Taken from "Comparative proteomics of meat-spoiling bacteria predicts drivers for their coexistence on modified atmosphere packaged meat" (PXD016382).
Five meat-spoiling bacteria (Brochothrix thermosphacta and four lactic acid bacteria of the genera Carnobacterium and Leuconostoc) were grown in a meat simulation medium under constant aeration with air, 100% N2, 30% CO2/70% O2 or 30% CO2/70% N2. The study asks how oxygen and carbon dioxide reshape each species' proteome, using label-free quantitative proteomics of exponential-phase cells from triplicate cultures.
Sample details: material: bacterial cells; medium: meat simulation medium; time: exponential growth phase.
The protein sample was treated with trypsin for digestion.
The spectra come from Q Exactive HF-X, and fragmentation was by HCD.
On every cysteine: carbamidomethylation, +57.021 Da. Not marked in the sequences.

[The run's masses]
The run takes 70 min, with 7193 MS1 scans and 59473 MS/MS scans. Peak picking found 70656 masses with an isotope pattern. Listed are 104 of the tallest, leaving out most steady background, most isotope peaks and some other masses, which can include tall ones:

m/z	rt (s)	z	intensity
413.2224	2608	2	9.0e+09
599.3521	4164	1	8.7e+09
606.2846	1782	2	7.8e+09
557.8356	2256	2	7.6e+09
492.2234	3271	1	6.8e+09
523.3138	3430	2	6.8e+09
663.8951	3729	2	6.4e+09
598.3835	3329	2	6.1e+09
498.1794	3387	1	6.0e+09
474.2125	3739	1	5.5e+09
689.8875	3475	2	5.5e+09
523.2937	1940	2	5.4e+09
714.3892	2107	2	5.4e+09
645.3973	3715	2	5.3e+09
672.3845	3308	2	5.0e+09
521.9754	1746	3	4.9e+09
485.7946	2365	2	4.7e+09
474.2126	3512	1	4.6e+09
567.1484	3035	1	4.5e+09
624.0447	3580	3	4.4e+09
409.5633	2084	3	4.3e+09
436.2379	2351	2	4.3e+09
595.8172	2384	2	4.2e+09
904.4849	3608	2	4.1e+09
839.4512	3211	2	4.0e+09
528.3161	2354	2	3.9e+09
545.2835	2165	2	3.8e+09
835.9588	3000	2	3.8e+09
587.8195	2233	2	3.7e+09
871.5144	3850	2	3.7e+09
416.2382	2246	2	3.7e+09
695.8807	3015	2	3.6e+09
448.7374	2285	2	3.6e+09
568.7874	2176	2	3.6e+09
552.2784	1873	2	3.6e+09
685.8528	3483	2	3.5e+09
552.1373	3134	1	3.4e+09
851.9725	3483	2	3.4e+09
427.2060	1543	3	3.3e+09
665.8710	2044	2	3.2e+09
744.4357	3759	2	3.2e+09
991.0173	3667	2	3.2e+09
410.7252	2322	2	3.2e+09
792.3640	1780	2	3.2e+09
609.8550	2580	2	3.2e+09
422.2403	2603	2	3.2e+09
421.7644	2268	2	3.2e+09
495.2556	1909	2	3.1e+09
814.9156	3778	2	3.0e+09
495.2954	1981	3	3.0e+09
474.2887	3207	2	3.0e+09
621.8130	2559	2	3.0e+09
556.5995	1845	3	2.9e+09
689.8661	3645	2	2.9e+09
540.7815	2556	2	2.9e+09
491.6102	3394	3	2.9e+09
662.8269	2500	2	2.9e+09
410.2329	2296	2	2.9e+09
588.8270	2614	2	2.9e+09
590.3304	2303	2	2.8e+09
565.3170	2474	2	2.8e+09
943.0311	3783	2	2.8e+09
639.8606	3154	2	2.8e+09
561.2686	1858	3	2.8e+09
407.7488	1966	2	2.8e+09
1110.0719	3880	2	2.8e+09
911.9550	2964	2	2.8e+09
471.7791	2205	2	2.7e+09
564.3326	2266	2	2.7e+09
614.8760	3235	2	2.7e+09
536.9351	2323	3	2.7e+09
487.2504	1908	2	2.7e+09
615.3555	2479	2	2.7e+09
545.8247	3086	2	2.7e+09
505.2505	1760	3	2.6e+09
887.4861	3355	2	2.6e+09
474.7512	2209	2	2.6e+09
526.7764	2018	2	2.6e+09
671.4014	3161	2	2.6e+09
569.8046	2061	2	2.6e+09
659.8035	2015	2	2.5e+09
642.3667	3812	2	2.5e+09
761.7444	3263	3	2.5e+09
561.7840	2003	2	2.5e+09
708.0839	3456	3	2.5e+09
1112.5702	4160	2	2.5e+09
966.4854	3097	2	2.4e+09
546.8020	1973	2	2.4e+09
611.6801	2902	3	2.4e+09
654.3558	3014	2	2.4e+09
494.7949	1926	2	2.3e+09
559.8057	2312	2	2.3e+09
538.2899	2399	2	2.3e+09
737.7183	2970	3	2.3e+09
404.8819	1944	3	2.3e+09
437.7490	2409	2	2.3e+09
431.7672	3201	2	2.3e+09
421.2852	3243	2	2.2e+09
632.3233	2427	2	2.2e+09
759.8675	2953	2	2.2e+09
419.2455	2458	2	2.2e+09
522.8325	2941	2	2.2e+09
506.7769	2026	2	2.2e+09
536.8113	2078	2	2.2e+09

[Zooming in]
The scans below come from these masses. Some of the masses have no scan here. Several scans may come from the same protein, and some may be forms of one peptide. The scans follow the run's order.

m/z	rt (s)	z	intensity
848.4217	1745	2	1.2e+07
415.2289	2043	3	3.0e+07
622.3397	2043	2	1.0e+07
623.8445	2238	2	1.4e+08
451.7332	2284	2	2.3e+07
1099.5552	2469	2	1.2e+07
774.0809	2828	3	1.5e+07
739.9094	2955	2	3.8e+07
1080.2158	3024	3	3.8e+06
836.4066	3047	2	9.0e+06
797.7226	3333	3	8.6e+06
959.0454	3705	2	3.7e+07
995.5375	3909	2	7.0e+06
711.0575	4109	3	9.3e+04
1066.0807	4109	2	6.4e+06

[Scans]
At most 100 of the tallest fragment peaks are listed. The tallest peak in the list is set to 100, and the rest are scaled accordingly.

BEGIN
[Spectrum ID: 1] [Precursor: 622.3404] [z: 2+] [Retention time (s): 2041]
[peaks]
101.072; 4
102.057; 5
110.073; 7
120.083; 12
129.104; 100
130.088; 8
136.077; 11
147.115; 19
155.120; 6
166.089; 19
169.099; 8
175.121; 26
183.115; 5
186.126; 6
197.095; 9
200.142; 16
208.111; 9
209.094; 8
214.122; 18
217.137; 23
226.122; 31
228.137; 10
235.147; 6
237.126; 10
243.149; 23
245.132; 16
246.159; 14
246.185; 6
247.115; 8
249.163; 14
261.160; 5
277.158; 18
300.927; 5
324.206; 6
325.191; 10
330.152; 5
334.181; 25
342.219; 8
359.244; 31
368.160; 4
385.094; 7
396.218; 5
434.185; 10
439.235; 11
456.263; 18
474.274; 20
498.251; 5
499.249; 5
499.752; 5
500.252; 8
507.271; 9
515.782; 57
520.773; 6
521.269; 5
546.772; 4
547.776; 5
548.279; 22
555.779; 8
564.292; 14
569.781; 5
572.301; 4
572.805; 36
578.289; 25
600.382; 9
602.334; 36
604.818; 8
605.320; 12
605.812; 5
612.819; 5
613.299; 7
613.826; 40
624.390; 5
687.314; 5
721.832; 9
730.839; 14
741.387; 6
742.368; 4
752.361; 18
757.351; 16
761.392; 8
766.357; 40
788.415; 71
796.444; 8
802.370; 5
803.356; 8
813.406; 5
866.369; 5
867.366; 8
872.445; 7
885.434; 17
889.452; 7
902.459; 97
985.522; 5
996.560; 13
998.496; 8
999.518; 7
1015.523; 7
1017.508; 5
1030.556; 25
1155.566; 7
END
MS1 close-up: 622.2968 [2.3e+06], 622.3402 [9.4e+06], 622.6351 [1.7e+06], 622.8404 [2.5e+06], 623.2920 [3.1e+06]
Peptide call: VNKNWQDIAR
Probability: 99%
Protein: Uncharacterized protein (CKN69_01015, A0A7Z8D1Q5)
Ions assigned:
- imm(Q), 101.072
- y1, 175.121
- a2, 186.126
- b2-NH3, 197.095
- b2, 214.122
- NK internal, 243.149
- y2, 246.159
- b3-H2O, 324.206
- b3-NH3, 325.191
- b3, 342.219
- y3, 359.244
- b4-NH3, 439.235
- b4, 456.263
- y4, 474.274
- y8-NH3 2+, 507.271
- y8 2+, 515.782
- y9-NH3 2+, 564.292
- y9 2+, 572.805
- y5, 602.334
- precursor-NH3 2+, 613.826
- y6, 788.415
- b7, 885.434
- y7, 902.459
- y8, 1030.556

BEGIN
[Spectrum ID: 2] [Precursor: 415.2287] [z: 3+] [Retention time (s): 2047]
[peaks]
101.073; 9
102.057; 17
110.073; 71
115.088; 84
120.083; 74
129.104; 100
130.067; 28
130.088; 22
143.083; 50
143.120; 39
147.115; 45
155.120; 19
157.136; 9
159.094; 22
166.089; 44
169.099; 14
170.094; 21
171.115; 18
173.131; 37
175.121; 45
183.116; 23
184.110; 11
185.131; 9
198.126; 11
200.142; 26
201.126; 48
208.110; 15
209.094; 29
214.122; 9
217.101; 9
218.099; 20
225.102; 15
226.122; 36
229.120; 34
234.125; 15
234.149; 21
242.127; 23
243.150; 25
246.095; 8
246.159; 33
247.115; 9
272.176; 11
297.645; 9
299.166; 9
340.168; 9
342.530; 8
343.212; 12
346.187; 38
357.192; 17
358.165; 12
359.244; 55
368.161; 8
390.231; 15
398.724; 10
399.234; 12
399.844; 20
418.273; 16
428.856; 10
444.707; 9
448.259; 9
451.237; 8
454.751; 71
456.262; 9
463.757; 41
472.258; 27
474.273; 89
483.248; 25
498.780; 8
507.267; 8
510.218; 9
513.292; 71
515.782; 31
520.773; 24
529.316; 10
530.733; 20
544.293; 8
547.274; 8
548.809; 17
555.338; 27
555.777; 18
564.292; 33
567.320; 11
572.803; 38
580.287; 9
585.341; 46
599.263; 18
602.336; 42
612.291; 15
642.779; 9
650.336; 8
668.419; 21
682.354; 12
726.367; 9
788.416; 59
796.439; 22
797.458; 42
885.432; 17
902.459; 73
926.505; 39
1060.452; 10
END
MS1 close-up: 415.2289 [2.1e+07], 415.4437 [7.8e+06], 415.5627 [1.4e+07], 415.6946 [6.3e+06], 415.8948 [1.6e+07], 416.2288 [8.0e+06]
Same neutral mass as scan 1, at another charge and at about the same time. The peaks in common include that scan's y2, y3, y4, y5, y6, y7, y8 2+ and y9 2+.
Peptide call: VNKNWQDIAR
Probability: 99%
Protein: Uncharacterized protein (CKN69_01015, A0A7Z8D1Q5)
Ions assigned:
- imm(Q), 101.073
- imm(W), 159.094
- y1, 175.121
- b2, 214.122
- y2, 246.159
- NKN internal, 357.192
- y3, 359.244
- b4, 456.262
- y4, 474.273
- y8-NH3 2+, 507.267
- y8 2+, 515.782
- y9-NH3 2+, 564.292
- y9 2+, 572.803
- y5, 602.336
- y6, 788.416
- b7, 885.432
- y7, 902.459

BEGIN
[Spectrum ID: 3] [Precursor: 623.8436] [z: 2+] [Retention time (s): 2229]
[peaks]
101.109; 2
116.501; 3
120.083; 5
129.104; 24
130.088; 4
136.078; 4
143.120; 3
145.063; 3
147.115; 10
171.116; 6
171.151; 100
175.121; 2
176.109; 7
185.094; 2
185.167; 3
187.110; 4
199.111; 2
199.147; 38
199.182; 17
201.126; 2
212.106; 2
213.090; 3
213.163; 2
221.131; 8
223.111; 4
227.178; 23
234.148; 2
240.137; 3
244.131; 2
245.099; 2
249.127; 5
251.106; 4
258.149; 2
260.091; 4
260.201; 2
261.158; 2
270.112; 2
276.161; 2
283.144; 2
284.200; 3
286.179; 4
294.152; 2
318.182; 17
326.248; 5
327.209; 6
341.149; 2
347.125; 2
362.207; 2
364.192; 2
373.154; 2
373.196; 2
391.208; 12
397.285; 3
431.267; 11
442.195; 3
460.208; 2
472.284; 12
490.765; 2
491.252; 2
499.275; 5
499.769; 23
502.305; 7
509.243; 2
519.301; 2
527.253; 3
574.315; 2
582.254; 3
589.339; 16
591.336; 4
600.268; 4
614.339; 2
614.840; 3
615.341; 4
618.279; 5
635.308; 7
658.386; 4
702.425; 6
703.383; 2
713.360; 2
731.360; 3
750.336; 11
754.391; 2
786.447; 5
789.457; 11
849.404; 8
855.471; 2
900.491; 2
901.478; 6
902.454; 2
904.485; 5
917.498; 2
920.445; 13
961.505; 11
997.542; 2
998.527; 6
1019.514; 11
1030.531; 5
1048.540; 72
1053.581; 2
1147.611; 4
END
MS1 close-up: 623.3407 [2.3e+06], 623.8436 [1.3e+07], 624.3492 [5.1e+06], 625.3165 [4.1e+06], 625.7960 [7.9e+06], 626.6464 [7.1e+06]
Peptide call: VVSGDSLSAIGNK
Probability: 99%
Protein: Uncharacterized protein (CKN69_01015, A0A7Z8D1Q5)
Ions assigned:
- imm(K), 101.109
- y1-H2O, 129.104
- y1-NH3, 130.088
- IG-CO internal, 143.120
- SG internal, 145.063
- y1, 147.115
- IG internal, 171.116
- a2, 171.151
- VS internal, 187.110
- b2, 199.147
- SL internal, 201.126
- y2-NH3, 244.131
- SGD internal, 260.091
- y2, 261.158
- b3, 286.179
- y3, 318.182
- SGDS internal, 347.125
- y4, 431.267
- y5, 502.305
- b6-H2O, 527.253
- y6, 589.339
- precursor-H2O 2+, 614.840
- precursor-H2O 2+ isotope, 615.341
- y7, 702.425
- y8, 789.457
- y9, 904.485
- y10, 961.505
- y11-H2O, 1030.531
- y11, 1048.540
- y12, 1147.611
Likely interfering peptide: FTPNGASVPVEK, charge 2, m/z 623.34; its peaks: b2 249.127, y2 276.161, y4 472.284, y6 658.386, y8 786.447, y9 900.491, y10 997.542

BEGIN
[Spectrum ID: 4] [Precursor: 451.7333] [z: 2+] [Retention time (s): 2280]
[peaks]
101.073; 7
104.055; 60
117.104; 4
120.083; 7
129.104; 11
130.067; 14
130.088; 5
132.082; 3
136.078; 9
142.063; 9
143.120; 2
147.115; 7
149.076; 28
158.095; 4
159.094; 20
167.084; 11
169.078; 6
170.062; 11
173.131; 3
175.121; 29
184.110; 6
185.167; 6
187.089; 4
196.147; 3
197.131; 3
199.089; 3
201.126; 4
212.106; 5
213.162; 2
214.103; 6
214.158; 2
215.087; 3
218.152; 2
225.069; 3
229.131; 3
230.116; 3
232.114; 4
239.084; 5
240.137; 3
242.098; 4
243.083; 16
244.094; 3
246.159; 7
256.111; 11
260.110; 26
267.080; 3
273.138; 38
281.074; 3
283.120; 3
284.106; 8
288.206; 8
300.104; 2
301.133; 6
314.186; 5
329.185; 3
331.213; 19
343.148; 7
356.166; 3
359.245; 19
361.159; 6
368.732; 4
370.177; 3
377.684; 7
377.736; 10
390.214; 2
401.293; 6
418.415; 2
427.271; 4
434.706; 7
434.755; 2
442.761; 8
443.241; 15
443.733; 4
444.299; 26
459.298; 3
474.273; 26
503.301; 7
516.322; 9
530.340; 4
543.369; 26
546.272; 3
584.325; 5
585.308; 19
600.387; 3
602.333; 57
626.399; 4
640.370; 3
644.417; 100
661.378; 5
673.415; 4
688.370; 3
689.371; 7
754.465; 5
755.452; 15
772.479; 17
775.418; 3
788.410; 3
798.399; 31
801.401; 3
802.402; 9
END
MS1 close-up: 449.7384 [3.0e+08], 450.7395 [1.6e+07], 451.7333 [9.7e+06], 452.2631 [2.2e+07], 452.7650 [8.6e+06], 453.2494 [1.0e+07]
Compared with scan 2, this peptide measures about 341.21 Da lighter. Recurring here: scan 2's y1, y2, y3, y4, y5 and y6.
Peptide call: NWQDIAR
Probability: 99%
Protein: Uncharacterized protein (CKN69_01015, A0A7Z8D1Q5)
Ions assigned:
- imm(Q), 101.073
- y1-NH3, 158.095
- imm(W), 159.094
- y1, 175.121
- y2-NH3, 229.131
- y2, 246.159
- a2, 273.138
- b2-H2O, 283.120
- b2-NH3, 284.106
- b2, 301.133
- y3, 359.245
- y4, 474.273
- y5-H2O, 584.325
- y5-NH3, 585.308
- y5, 602.333
- y6, 788.410
Likely interfering peptide: MQTVIGVR, charge 2, m/z 452.26; its peaks: b2 260.110, y3 331.213, b3 361.159, y4 444.299, y5 543.369, y6 644.417, y7 772.479

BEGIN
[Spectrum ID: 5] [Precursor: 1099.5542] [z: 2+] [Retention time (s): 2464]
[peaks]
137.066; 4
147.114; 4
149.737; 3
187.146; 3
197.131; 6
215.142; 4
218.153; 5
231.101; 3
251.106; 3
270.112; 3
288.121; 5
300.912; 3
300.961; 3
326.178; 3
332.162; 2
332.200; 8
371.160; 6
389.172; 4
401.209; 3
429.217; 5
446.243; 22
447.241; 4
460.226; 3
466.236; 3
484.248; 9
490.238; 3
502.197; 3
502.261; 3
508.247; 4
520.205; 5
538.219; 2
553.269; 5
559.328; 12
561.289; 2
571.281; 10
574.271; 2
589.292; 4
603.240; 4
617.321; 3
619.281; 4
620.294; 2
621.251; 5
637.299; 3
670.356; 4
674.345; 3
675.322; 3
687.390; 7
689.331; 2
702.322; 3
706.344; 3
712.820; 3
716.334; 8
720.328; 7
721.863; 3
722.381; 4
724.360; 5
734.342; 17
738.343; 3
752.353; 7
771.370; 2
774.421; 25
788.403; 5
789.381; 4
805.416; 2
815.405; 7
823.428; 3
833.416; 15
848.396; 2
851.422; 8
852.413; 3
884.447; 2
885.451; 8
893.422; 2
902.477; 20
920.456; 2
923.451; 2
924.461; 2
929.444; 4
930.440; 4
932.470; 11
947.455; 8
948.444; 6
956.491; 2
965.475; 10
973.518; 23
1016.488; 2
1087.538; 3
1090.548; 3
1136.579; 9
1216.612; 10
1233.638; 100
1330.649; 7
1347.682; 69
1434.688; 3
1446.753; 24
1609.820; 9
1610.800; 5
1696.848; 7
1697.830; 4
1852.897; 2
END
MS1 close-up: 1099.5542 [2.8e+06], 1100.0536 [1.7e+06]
Peptide call: unknown

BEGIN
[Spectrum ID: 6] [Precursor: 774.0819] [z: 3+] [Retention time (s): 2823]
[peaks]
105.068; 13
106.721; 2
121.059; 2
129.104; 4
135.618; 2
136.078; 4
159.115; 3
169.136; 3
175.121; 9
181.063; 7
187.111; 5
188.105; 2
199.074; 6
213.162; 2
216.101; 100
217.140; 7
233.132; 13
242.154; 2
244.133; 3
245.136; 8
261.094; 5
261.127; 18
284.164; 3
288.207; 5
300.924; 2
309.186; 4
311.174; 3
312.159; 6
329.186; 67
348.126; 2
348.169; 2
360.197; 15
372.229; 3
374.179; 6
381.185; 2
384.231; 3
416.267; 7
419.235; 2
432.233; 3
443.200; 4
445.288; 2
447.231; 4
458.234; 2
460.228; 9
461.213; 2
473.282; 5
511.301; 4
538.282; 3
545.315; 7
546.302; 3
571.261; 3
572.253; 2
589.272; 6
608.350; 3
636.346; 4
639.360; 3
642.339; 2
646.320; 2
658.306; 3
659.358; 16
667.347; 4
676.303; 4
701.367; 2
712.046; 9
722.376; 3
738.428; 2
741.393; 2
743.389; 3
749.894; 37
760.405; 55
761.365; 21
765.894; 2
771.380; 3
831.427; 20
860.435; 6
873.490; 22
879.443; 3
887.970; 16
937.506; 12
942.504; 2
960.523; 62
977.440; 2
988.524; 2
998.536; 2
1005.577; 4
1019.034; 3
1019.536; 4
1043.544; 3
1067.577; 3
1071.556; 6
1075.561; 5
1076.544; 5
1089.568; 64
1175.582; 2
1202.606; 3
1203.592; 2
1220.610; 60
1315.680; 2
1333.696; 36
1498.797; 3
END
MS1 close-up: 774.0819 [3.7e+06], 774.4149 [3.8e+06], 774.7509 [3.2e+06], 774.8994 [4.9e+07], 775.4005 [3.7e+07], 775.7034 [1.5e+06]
Peptide call: no peptide assigned

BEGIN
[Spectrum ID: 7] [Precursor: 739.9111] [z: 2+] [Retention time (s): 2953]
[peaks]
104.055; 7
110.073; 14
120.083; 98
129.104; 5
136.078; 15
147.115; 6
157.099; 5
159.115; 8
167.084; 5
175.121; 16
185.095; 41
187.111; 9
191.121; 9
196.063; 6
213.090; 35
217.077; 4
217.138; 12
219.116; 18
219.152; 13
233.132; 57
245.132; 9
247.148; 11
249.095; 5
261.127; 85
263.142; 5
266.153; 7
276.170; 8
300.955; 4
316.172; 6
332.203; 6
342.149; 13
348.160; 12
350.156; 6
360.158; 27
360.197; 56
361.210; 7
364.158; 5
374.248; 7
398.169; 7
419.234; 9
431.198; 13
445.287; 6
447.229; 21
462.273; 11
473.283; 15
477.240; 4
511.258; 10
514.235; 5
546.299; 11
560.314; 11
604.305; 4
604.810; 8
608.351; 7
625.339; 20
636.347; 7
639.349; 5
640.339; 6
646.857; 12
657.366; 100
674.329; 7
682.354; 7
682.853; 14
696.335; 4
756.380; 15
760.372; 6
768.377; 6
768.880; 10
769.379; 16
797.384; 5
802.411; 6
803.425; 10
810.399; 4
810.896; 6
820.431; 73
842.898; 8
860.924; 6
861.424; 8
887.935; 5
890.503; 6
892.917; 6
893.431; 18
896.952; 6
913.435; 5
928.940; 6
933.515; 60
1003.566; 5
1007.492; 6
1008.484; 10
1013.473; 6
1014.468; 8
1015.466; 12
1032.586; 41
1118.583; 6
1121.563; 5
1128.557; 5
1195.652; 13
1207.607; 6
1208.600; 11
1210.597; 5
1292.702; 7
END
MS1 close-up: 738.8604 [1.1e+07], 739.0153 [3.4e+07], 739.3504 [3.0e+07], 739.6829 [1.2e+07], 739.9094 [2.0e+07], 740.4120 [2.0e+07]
Peptide call: not identified

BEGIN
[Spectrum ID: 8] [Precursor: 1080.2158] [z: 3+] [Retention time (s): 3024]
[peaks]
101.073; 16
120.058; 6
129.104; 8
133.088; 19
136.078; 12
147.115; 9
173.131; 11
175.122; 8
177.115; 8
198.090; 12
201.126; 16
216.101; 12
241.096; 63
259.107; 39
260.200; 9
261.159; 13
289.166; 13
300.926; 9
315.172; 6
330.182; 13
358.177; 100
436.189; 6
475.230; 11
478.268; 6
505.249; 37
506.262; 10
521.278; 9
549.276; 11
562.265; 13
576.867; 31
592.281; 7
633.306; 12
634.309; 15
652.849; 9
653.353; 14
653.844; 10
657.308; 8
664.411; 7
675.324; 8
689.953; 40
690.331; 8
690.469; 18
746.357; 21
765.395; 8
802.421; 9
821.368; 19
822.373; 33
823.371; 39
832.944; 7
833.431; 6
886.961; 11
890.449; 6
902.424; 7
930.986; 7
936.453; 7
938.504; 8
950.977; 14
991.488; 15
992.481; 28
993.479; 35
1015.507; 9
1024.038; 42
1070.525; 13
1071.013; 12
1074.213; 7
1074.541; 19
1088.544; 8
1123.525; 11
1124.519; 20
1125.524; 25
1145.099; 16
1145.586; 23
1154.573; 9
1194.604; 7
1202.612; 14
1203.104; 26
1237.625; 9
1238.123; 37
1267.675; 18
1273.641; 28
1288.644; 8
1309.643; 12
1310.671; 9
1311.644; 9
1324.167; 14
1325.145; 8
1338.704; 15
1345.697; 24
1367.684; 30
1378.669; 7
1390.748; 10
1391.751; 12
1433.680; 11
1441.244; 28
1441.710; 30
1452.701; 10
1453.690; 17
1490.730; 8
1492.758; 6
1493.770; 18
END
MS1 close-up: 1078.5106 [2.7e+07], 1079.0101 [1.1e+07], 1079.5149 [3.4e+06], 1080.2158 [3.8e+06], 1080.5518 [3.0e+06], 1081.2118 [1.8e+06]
Peptide call: YSQGLPNKDFIDVASHQGSISTNDYQIIK
Probability: 85%
Protein: Uncharacterized protein (CKN69_01015, A0A7Z8D1Q5)
Ions assigned:
- imm(Q), 101.073
- y1-H2O, 129.104
- imm(Y), 136.078
- y1, 147.115
- y2, 260.200
- b4, 436.189
- a5, 521.278
- b5, 549.276
- y5, 664.411
- y14 2+, 802.421
- y17 2+, 930.986
- b17 2+, 950.977
- precursor-H2O 3+, 1074.213
- precursor-NH3 3+, 1074.541
- y23-NH3 2+, 1288.644
- y12, 1338.704
- y24 2+, 1345.697
- b12, 1378.669
- b26 2+, 1433.680

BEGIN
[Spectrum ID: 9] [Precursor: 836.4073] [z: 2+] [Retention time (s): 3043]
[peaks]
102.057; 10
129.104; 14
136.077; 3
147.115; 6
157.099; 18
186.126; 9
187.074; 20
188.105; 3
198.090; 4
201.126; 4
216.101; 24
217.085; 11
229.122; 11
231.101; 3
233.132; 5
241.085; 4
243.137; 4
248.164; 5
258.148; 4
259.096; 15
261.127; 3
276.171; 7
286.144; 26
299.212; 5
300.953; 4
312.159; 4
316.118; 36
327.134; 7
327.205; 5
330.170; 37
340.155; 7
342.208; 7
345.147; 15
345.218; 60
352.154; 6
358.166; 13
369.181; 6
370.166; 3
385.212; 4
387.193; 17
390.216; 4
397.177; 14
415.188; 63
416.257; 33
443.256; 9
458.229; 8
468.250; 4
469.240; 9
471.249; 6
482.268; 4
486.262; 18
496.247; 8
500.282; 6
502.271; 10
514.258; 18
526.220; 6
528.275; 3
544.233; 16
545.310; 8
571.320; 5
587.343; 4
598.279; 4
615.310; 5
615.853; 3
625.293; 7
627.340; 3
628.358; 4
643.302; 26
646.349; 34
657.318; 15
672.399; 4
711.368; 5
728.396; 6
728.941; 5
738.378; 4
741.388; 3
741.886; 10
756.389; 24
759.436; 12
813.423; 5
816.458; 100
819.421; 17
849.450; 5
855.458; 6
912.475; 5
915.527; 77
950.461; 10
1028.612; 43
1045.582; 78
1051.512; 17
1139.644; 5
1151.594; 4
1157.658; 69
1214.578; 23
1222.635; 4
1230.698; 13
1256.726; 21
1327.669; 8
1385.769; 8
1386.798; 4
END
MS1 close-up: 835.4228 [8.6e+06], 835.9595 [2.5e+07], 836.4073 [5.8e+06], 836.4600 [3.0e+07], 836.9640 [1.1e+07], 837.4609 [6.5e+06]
Peptide call: NTEIYTMGSWVNTR
Probability: 90%
Protein: Uncharacterized protein (CKN69_01015, A0A7Z8D1Q5)
Ions assigned:
- imm(E), 102.057
- imm(Y), 136.077
- a2, 188.105
- b2-H2O, 198.090
- b2, 216.101
- y2, 276.171
- b3-H2O, 327.134
- b3, 345.147
- y3, 390.216
- b4, 458.229
- y7, 819.421
- y8, 950.461
- y9, 1051.512
- y10, 1214.578
- y11, 1327.669
Likely interfering peptide: VGEEVEIVGITEAPTK, charge 2, m/z 835.96; its peaks: y1 147.115, b2 157.099, y2 248.164, b3 286.144, y3 345.218, b4 415.188, y4 416.257, b5 514.258, b6 643.302, y6 646.349, b7 756.389, y7 759.436, y8 816.458, b8 855.458, b9 912.475, y9 915.527, y10 1028.612, y11 1157.658, y12 1256.726, y13 1385.769

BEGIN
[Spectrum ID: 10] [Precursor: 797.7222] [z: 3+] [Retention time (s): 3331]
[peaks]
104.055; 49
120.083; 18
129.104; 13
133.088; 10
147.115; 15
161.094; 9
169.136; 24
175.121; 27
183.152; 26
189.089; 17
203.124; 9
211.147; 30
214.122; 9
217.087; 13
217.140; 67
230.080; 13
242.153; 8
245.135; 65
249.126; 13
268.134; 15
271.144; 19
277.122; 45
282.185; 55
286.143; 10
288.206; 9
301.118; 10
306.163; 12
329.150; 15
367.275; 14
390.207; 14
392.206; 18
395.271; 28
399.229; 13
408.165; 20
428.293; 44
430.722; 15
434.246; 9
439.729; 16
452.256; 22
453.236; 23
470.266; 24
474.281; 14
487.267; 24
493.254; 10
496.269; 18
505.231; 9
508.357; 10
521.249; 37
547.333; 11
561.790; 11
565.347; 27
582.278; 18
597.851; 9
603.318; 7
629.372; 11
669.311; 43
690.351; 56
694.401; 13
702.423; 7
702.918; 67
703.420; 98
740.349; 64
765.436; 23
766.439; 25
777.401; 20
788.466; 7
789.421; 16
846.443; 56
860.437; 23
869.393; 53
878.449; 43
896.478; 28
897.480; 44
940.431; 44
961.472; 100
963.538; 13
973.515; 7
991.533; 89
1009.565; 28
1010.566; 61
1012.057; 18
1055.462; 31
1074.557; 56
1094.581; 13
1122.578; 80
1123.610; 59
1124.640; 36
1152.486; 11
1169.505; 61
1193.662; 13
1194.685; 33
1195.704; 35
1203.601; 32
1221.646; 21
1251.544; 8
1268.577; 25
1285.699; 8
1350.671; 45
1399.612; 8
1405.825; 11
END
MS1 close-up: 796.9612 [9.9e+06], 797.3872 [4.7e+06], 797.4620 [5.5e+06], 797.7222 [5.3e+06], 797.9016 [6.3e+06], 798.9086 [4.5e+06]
Peptide call: RFGLSTDTLMVNDAEASEFMR with an M+1 precursor
Probability: 99%
Protein: Uncharacterized protein (CKN69_01015, A0A7Z8D1Q5)
Ions assigned:
- imm(M), 104.055
- imm(F), 120.083
- y1, 175.121
- NDA internal, 301.118
- y2, 306.163
- VND internal, 329.150
- EFM internal, 408.165
- b8-H2O 2+, 430.722
- b8 2+, 439.729
- y3, 453.236
- b9-H2O 2+, 487.267
- b9 2+, 496.269
- b10 2+, 561.790
- y4, 582.278
- y5, 669.311
- y6, 740.349
- b7, 777.401
- b8-H2O, 860.437
- y7, 869.393
- b8, 878.449
- y8, 940.431
- a9, 963.538
- b9-H2O, 973.515
- b9, 991.533
- y9, 1055.462
- a10, 1094.581
- b10, 1122.578
- y10-NH3, 1152.486
- y10, 1169.505
- b11, 1221.646
- y11-NH3, 1251.544
- y11, 1268.577
- y12, 1399.612

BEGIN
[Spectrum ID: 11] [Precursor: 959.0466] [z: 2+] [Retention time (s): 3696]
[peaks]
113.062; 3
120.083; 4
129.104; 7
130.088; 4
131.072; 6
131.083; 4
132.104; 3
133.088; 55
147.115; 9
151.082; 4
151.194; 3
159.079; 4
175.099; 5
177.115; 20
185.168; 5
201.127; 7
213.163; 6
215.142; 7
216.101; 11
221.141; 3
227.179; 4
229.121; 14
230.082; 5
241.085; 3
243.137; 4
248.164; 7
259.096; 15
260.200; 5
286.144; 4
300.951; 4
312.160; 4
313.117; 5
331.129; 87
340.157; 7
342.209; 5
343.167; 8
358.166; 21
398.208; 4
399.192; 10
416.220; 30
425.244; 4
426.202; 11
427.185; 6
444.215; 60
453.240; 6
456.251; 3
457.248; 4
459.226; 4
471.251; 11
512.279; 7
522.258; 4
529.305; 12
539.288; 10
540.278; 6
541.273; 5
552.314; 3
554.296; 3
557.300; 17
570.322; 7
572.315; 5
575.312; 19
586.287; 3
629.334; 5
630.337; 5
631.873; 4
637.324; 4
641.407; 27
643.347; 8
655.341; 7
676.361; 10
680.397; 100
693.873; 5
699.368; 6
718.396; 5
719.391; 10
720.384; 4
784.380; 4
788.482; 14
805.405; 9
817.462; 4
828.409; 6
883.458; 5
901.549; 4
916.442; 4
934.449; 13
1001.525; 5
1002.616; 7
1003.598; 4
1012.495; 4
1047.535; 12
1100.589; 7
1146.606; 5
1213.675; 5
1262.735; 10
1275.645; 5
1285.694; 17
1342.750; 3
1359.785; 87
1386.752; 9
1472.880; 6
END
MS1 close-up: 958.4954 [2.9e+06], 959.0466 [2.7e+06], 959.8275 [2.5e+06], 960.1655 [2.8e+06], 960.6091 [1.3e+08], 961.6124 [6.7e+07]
Peptide call: TNN(+0.98)ILPPYTIFPGQVLK with an M+1 precursor
Probability: 75%
Other contenders: TN(+0.98)NILPPYTIFPGQVLK with an M+1 precursor (15%)
Protein: Uncharacterized protein (CKN69_01015, A0A7Z8D1Q5)
Ions assigned, assuming the first:
- imm(F), 120.083
- y1-H2O, 129.104
- y1-NH3, 130.088
- y1, 147.115
- VL-CO internal, 185.168
- N(+0.98)I-CO internal, 201.127
- VL internal, 213.163
- TI internal, 215.142
- b2, 216.101
- IL internal, 227.179
- N(+0.98)I internal, 229.121
- NN(+0.98) internal, 230.082
- y2, 260.200
- b3-H2O, 313.117
- b3, 331.129
- N(+0.98)IL internal, 342.209
- NN(+0.98)I internal, 343.167
- a4, 416.220
- b4-H2O, 426.202
- b4-NH3, 427.185
- b4, 444.215
- NN(+0.98)IL internal, 456.251
- a5, 529.305
- b5-H2O, 539.288
- b5-NH3, 540.278
- b5, 557.300
- PPYTI internal, 572.315
- y11 2+, 631.873
- b6-NH3, 637.324
- y6, 641.407
- y12 2+, 680.397
- PPYTIF internal, 719.391
- y7, 788.482
- y9, 1002.616
- y11, 1262.735
- y12-NH3, 1342.750
- y12, 1359.785
- y13, 1472.880

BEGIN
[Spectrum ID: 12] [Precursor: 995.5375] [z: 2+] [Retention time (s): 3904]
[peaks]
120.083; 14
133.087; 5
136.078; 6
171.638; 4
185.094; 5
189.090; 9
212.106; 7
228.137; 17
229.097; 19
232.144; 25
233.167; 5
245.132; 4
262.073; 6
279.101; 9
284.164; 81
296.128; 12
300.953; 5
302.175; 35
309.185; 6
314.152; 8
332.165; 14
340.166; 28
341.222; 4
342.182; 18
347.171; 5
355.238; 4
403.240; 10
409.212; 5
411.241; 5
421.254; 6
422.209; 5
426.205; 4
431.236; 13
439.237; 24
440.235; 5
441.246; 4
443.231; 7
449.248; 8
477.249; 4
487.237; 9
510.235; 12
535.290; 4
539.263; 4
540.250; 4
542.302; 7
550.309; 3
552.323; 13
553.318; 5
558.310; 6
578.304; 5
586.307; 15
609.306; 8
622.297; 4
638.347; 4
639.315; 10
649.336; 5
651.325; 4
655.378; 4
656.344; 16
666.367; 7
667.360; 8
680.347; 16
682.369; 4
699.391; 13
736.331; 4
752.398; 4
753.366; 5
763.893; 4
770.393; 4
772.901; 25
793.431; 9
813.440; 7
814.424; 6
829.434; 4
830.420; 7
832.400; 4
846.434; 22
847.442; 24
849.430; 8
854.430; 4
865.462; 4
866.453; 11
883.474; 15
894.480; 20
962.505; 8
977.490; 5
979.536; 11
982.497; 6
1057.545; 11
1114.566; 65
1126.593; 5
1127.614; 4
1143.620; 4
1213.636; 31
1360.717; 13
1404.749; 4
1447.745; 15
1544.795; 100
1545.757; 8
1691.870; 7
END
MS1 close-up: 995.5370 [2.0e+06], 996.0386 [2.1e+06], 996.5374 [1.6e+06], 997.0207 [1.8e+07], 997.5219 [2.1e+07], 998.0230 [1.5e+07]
Peptide call: NNITNVNLIFPNQVLNY
Probability: 99%
Protein: Uncharacterized protein (CKN69_01015, A0A7Z8D1Q5)
Ions assigned:
- imm(F), 120.083
- imm(Y), 136.078
- b2, 229.097
- y2-NH3, 279.101
- y2, 296.128
- b3, 342.182
- y3, 409.212
- b4-NH3, 426.205
- b4, 443.231
- b5-H2O, 539.263
- b5-NH3, 540.250
- b6-NH3, 639.315
- b6, 656.344
- b7-NH3, 753.366
- b7, 770.393
- y7-NH3, 830.420
- y7, 847.442
- b8-H2O, 865.462
- b8-NH3, 866.453
- b8, 883.474
- y8-NH3, 977.490
- b9-NH3, 979.536
- b10, 1143.620

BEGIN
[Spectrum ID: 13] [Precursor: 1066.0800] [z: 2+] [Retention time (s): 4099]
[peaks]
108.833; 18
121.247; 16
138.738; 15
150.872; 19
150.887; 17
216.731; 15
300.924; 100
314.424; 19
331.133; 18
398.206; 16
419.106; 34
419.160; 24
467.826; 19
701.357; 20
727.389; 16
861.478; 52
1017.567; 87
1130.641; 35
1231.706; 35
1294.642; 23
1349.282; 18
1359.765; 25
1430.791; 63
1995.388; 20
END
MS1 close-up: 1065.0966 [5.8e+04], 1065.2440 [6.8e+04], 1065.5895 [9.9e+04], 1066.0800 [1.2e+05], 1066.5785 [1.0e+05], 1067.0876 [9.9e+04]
Peptide call: AGDSLSGIAQTIGVSINELASK
Probability: 90%
Protein: Uncharacterized protein (CKN69_01015, A0A7Z8D1Q5)
Ions assigned:
- b4, 331.133
- b8, 701.357
- y8, 861.478
- y10, 1017.567
- y11, 1130.641
- y12, 1231.706
- y13, 1359.765
- y14, 1430.791

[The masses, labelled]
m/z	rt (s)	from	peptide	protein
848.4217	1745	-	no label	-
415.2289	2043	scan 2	VNKNWQDIAR	Uncharacterized protein (A0A7Z8D1Q5)
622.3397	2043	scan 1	VNKNWQDIAR	Uncharacterized protein (A0A7Z8D1Q5)
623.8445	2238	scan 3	VVSGDSLSAIGNK	Uncharacterized protein (A0A7Z8D1Q5)
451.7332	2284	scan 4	NWQDIAR	Uncharacterized protein (A0A7Z8D1Q5)
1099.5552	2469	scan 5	no label	-
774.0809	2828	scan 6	no label	-
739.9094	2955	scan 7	no label	-
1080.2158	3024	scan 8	YSQGLPNKDFIDVASHQGSISTNDYQIIK	Uncharacterized protein (A0A7Z8D1Q5)
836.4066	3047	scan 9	NTEIYTMGSWVNTR	Uncharacterized protein (A0A7Z8D1Q5)
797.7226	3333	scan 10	RFGLSTDTLMVNDAEASEFMR with an M+1 precursor	Uncharacterized protein (A0A7Z8D1Q5)
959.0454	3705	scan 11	TNN(+0.98)ILPPYTIFPGQVLK with an M+1 precursor (uncertain)	Uncharacterized protein (A0A7Z8D1Q5)
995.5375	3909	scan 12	NNITNVNLIFPNQVLNY	Uncharacterized protein (A0A7Z8D1Q5)
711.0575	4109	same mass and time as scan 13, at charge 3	AGDSLSGIAQTIGVSINELASK	Uncharacterized protein (A0A7Z8D1Q5)
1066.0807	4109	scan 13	AGDSLSGIAQTIGVSINELASK	Uncharacterized protein (A0A7Z8D1Q5)

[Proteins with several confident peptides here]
- Scans 1, 2, 3, 4, 8, 9, 10, 11, 12 and 13: 9 peptides of Uncharacterized protein (CKN69_01015, A0A7Z8D1Q5). These scans cover residues 31-59, 122-142, 165-178, 276-302, 320-332 and 373-411 of its 411 residues.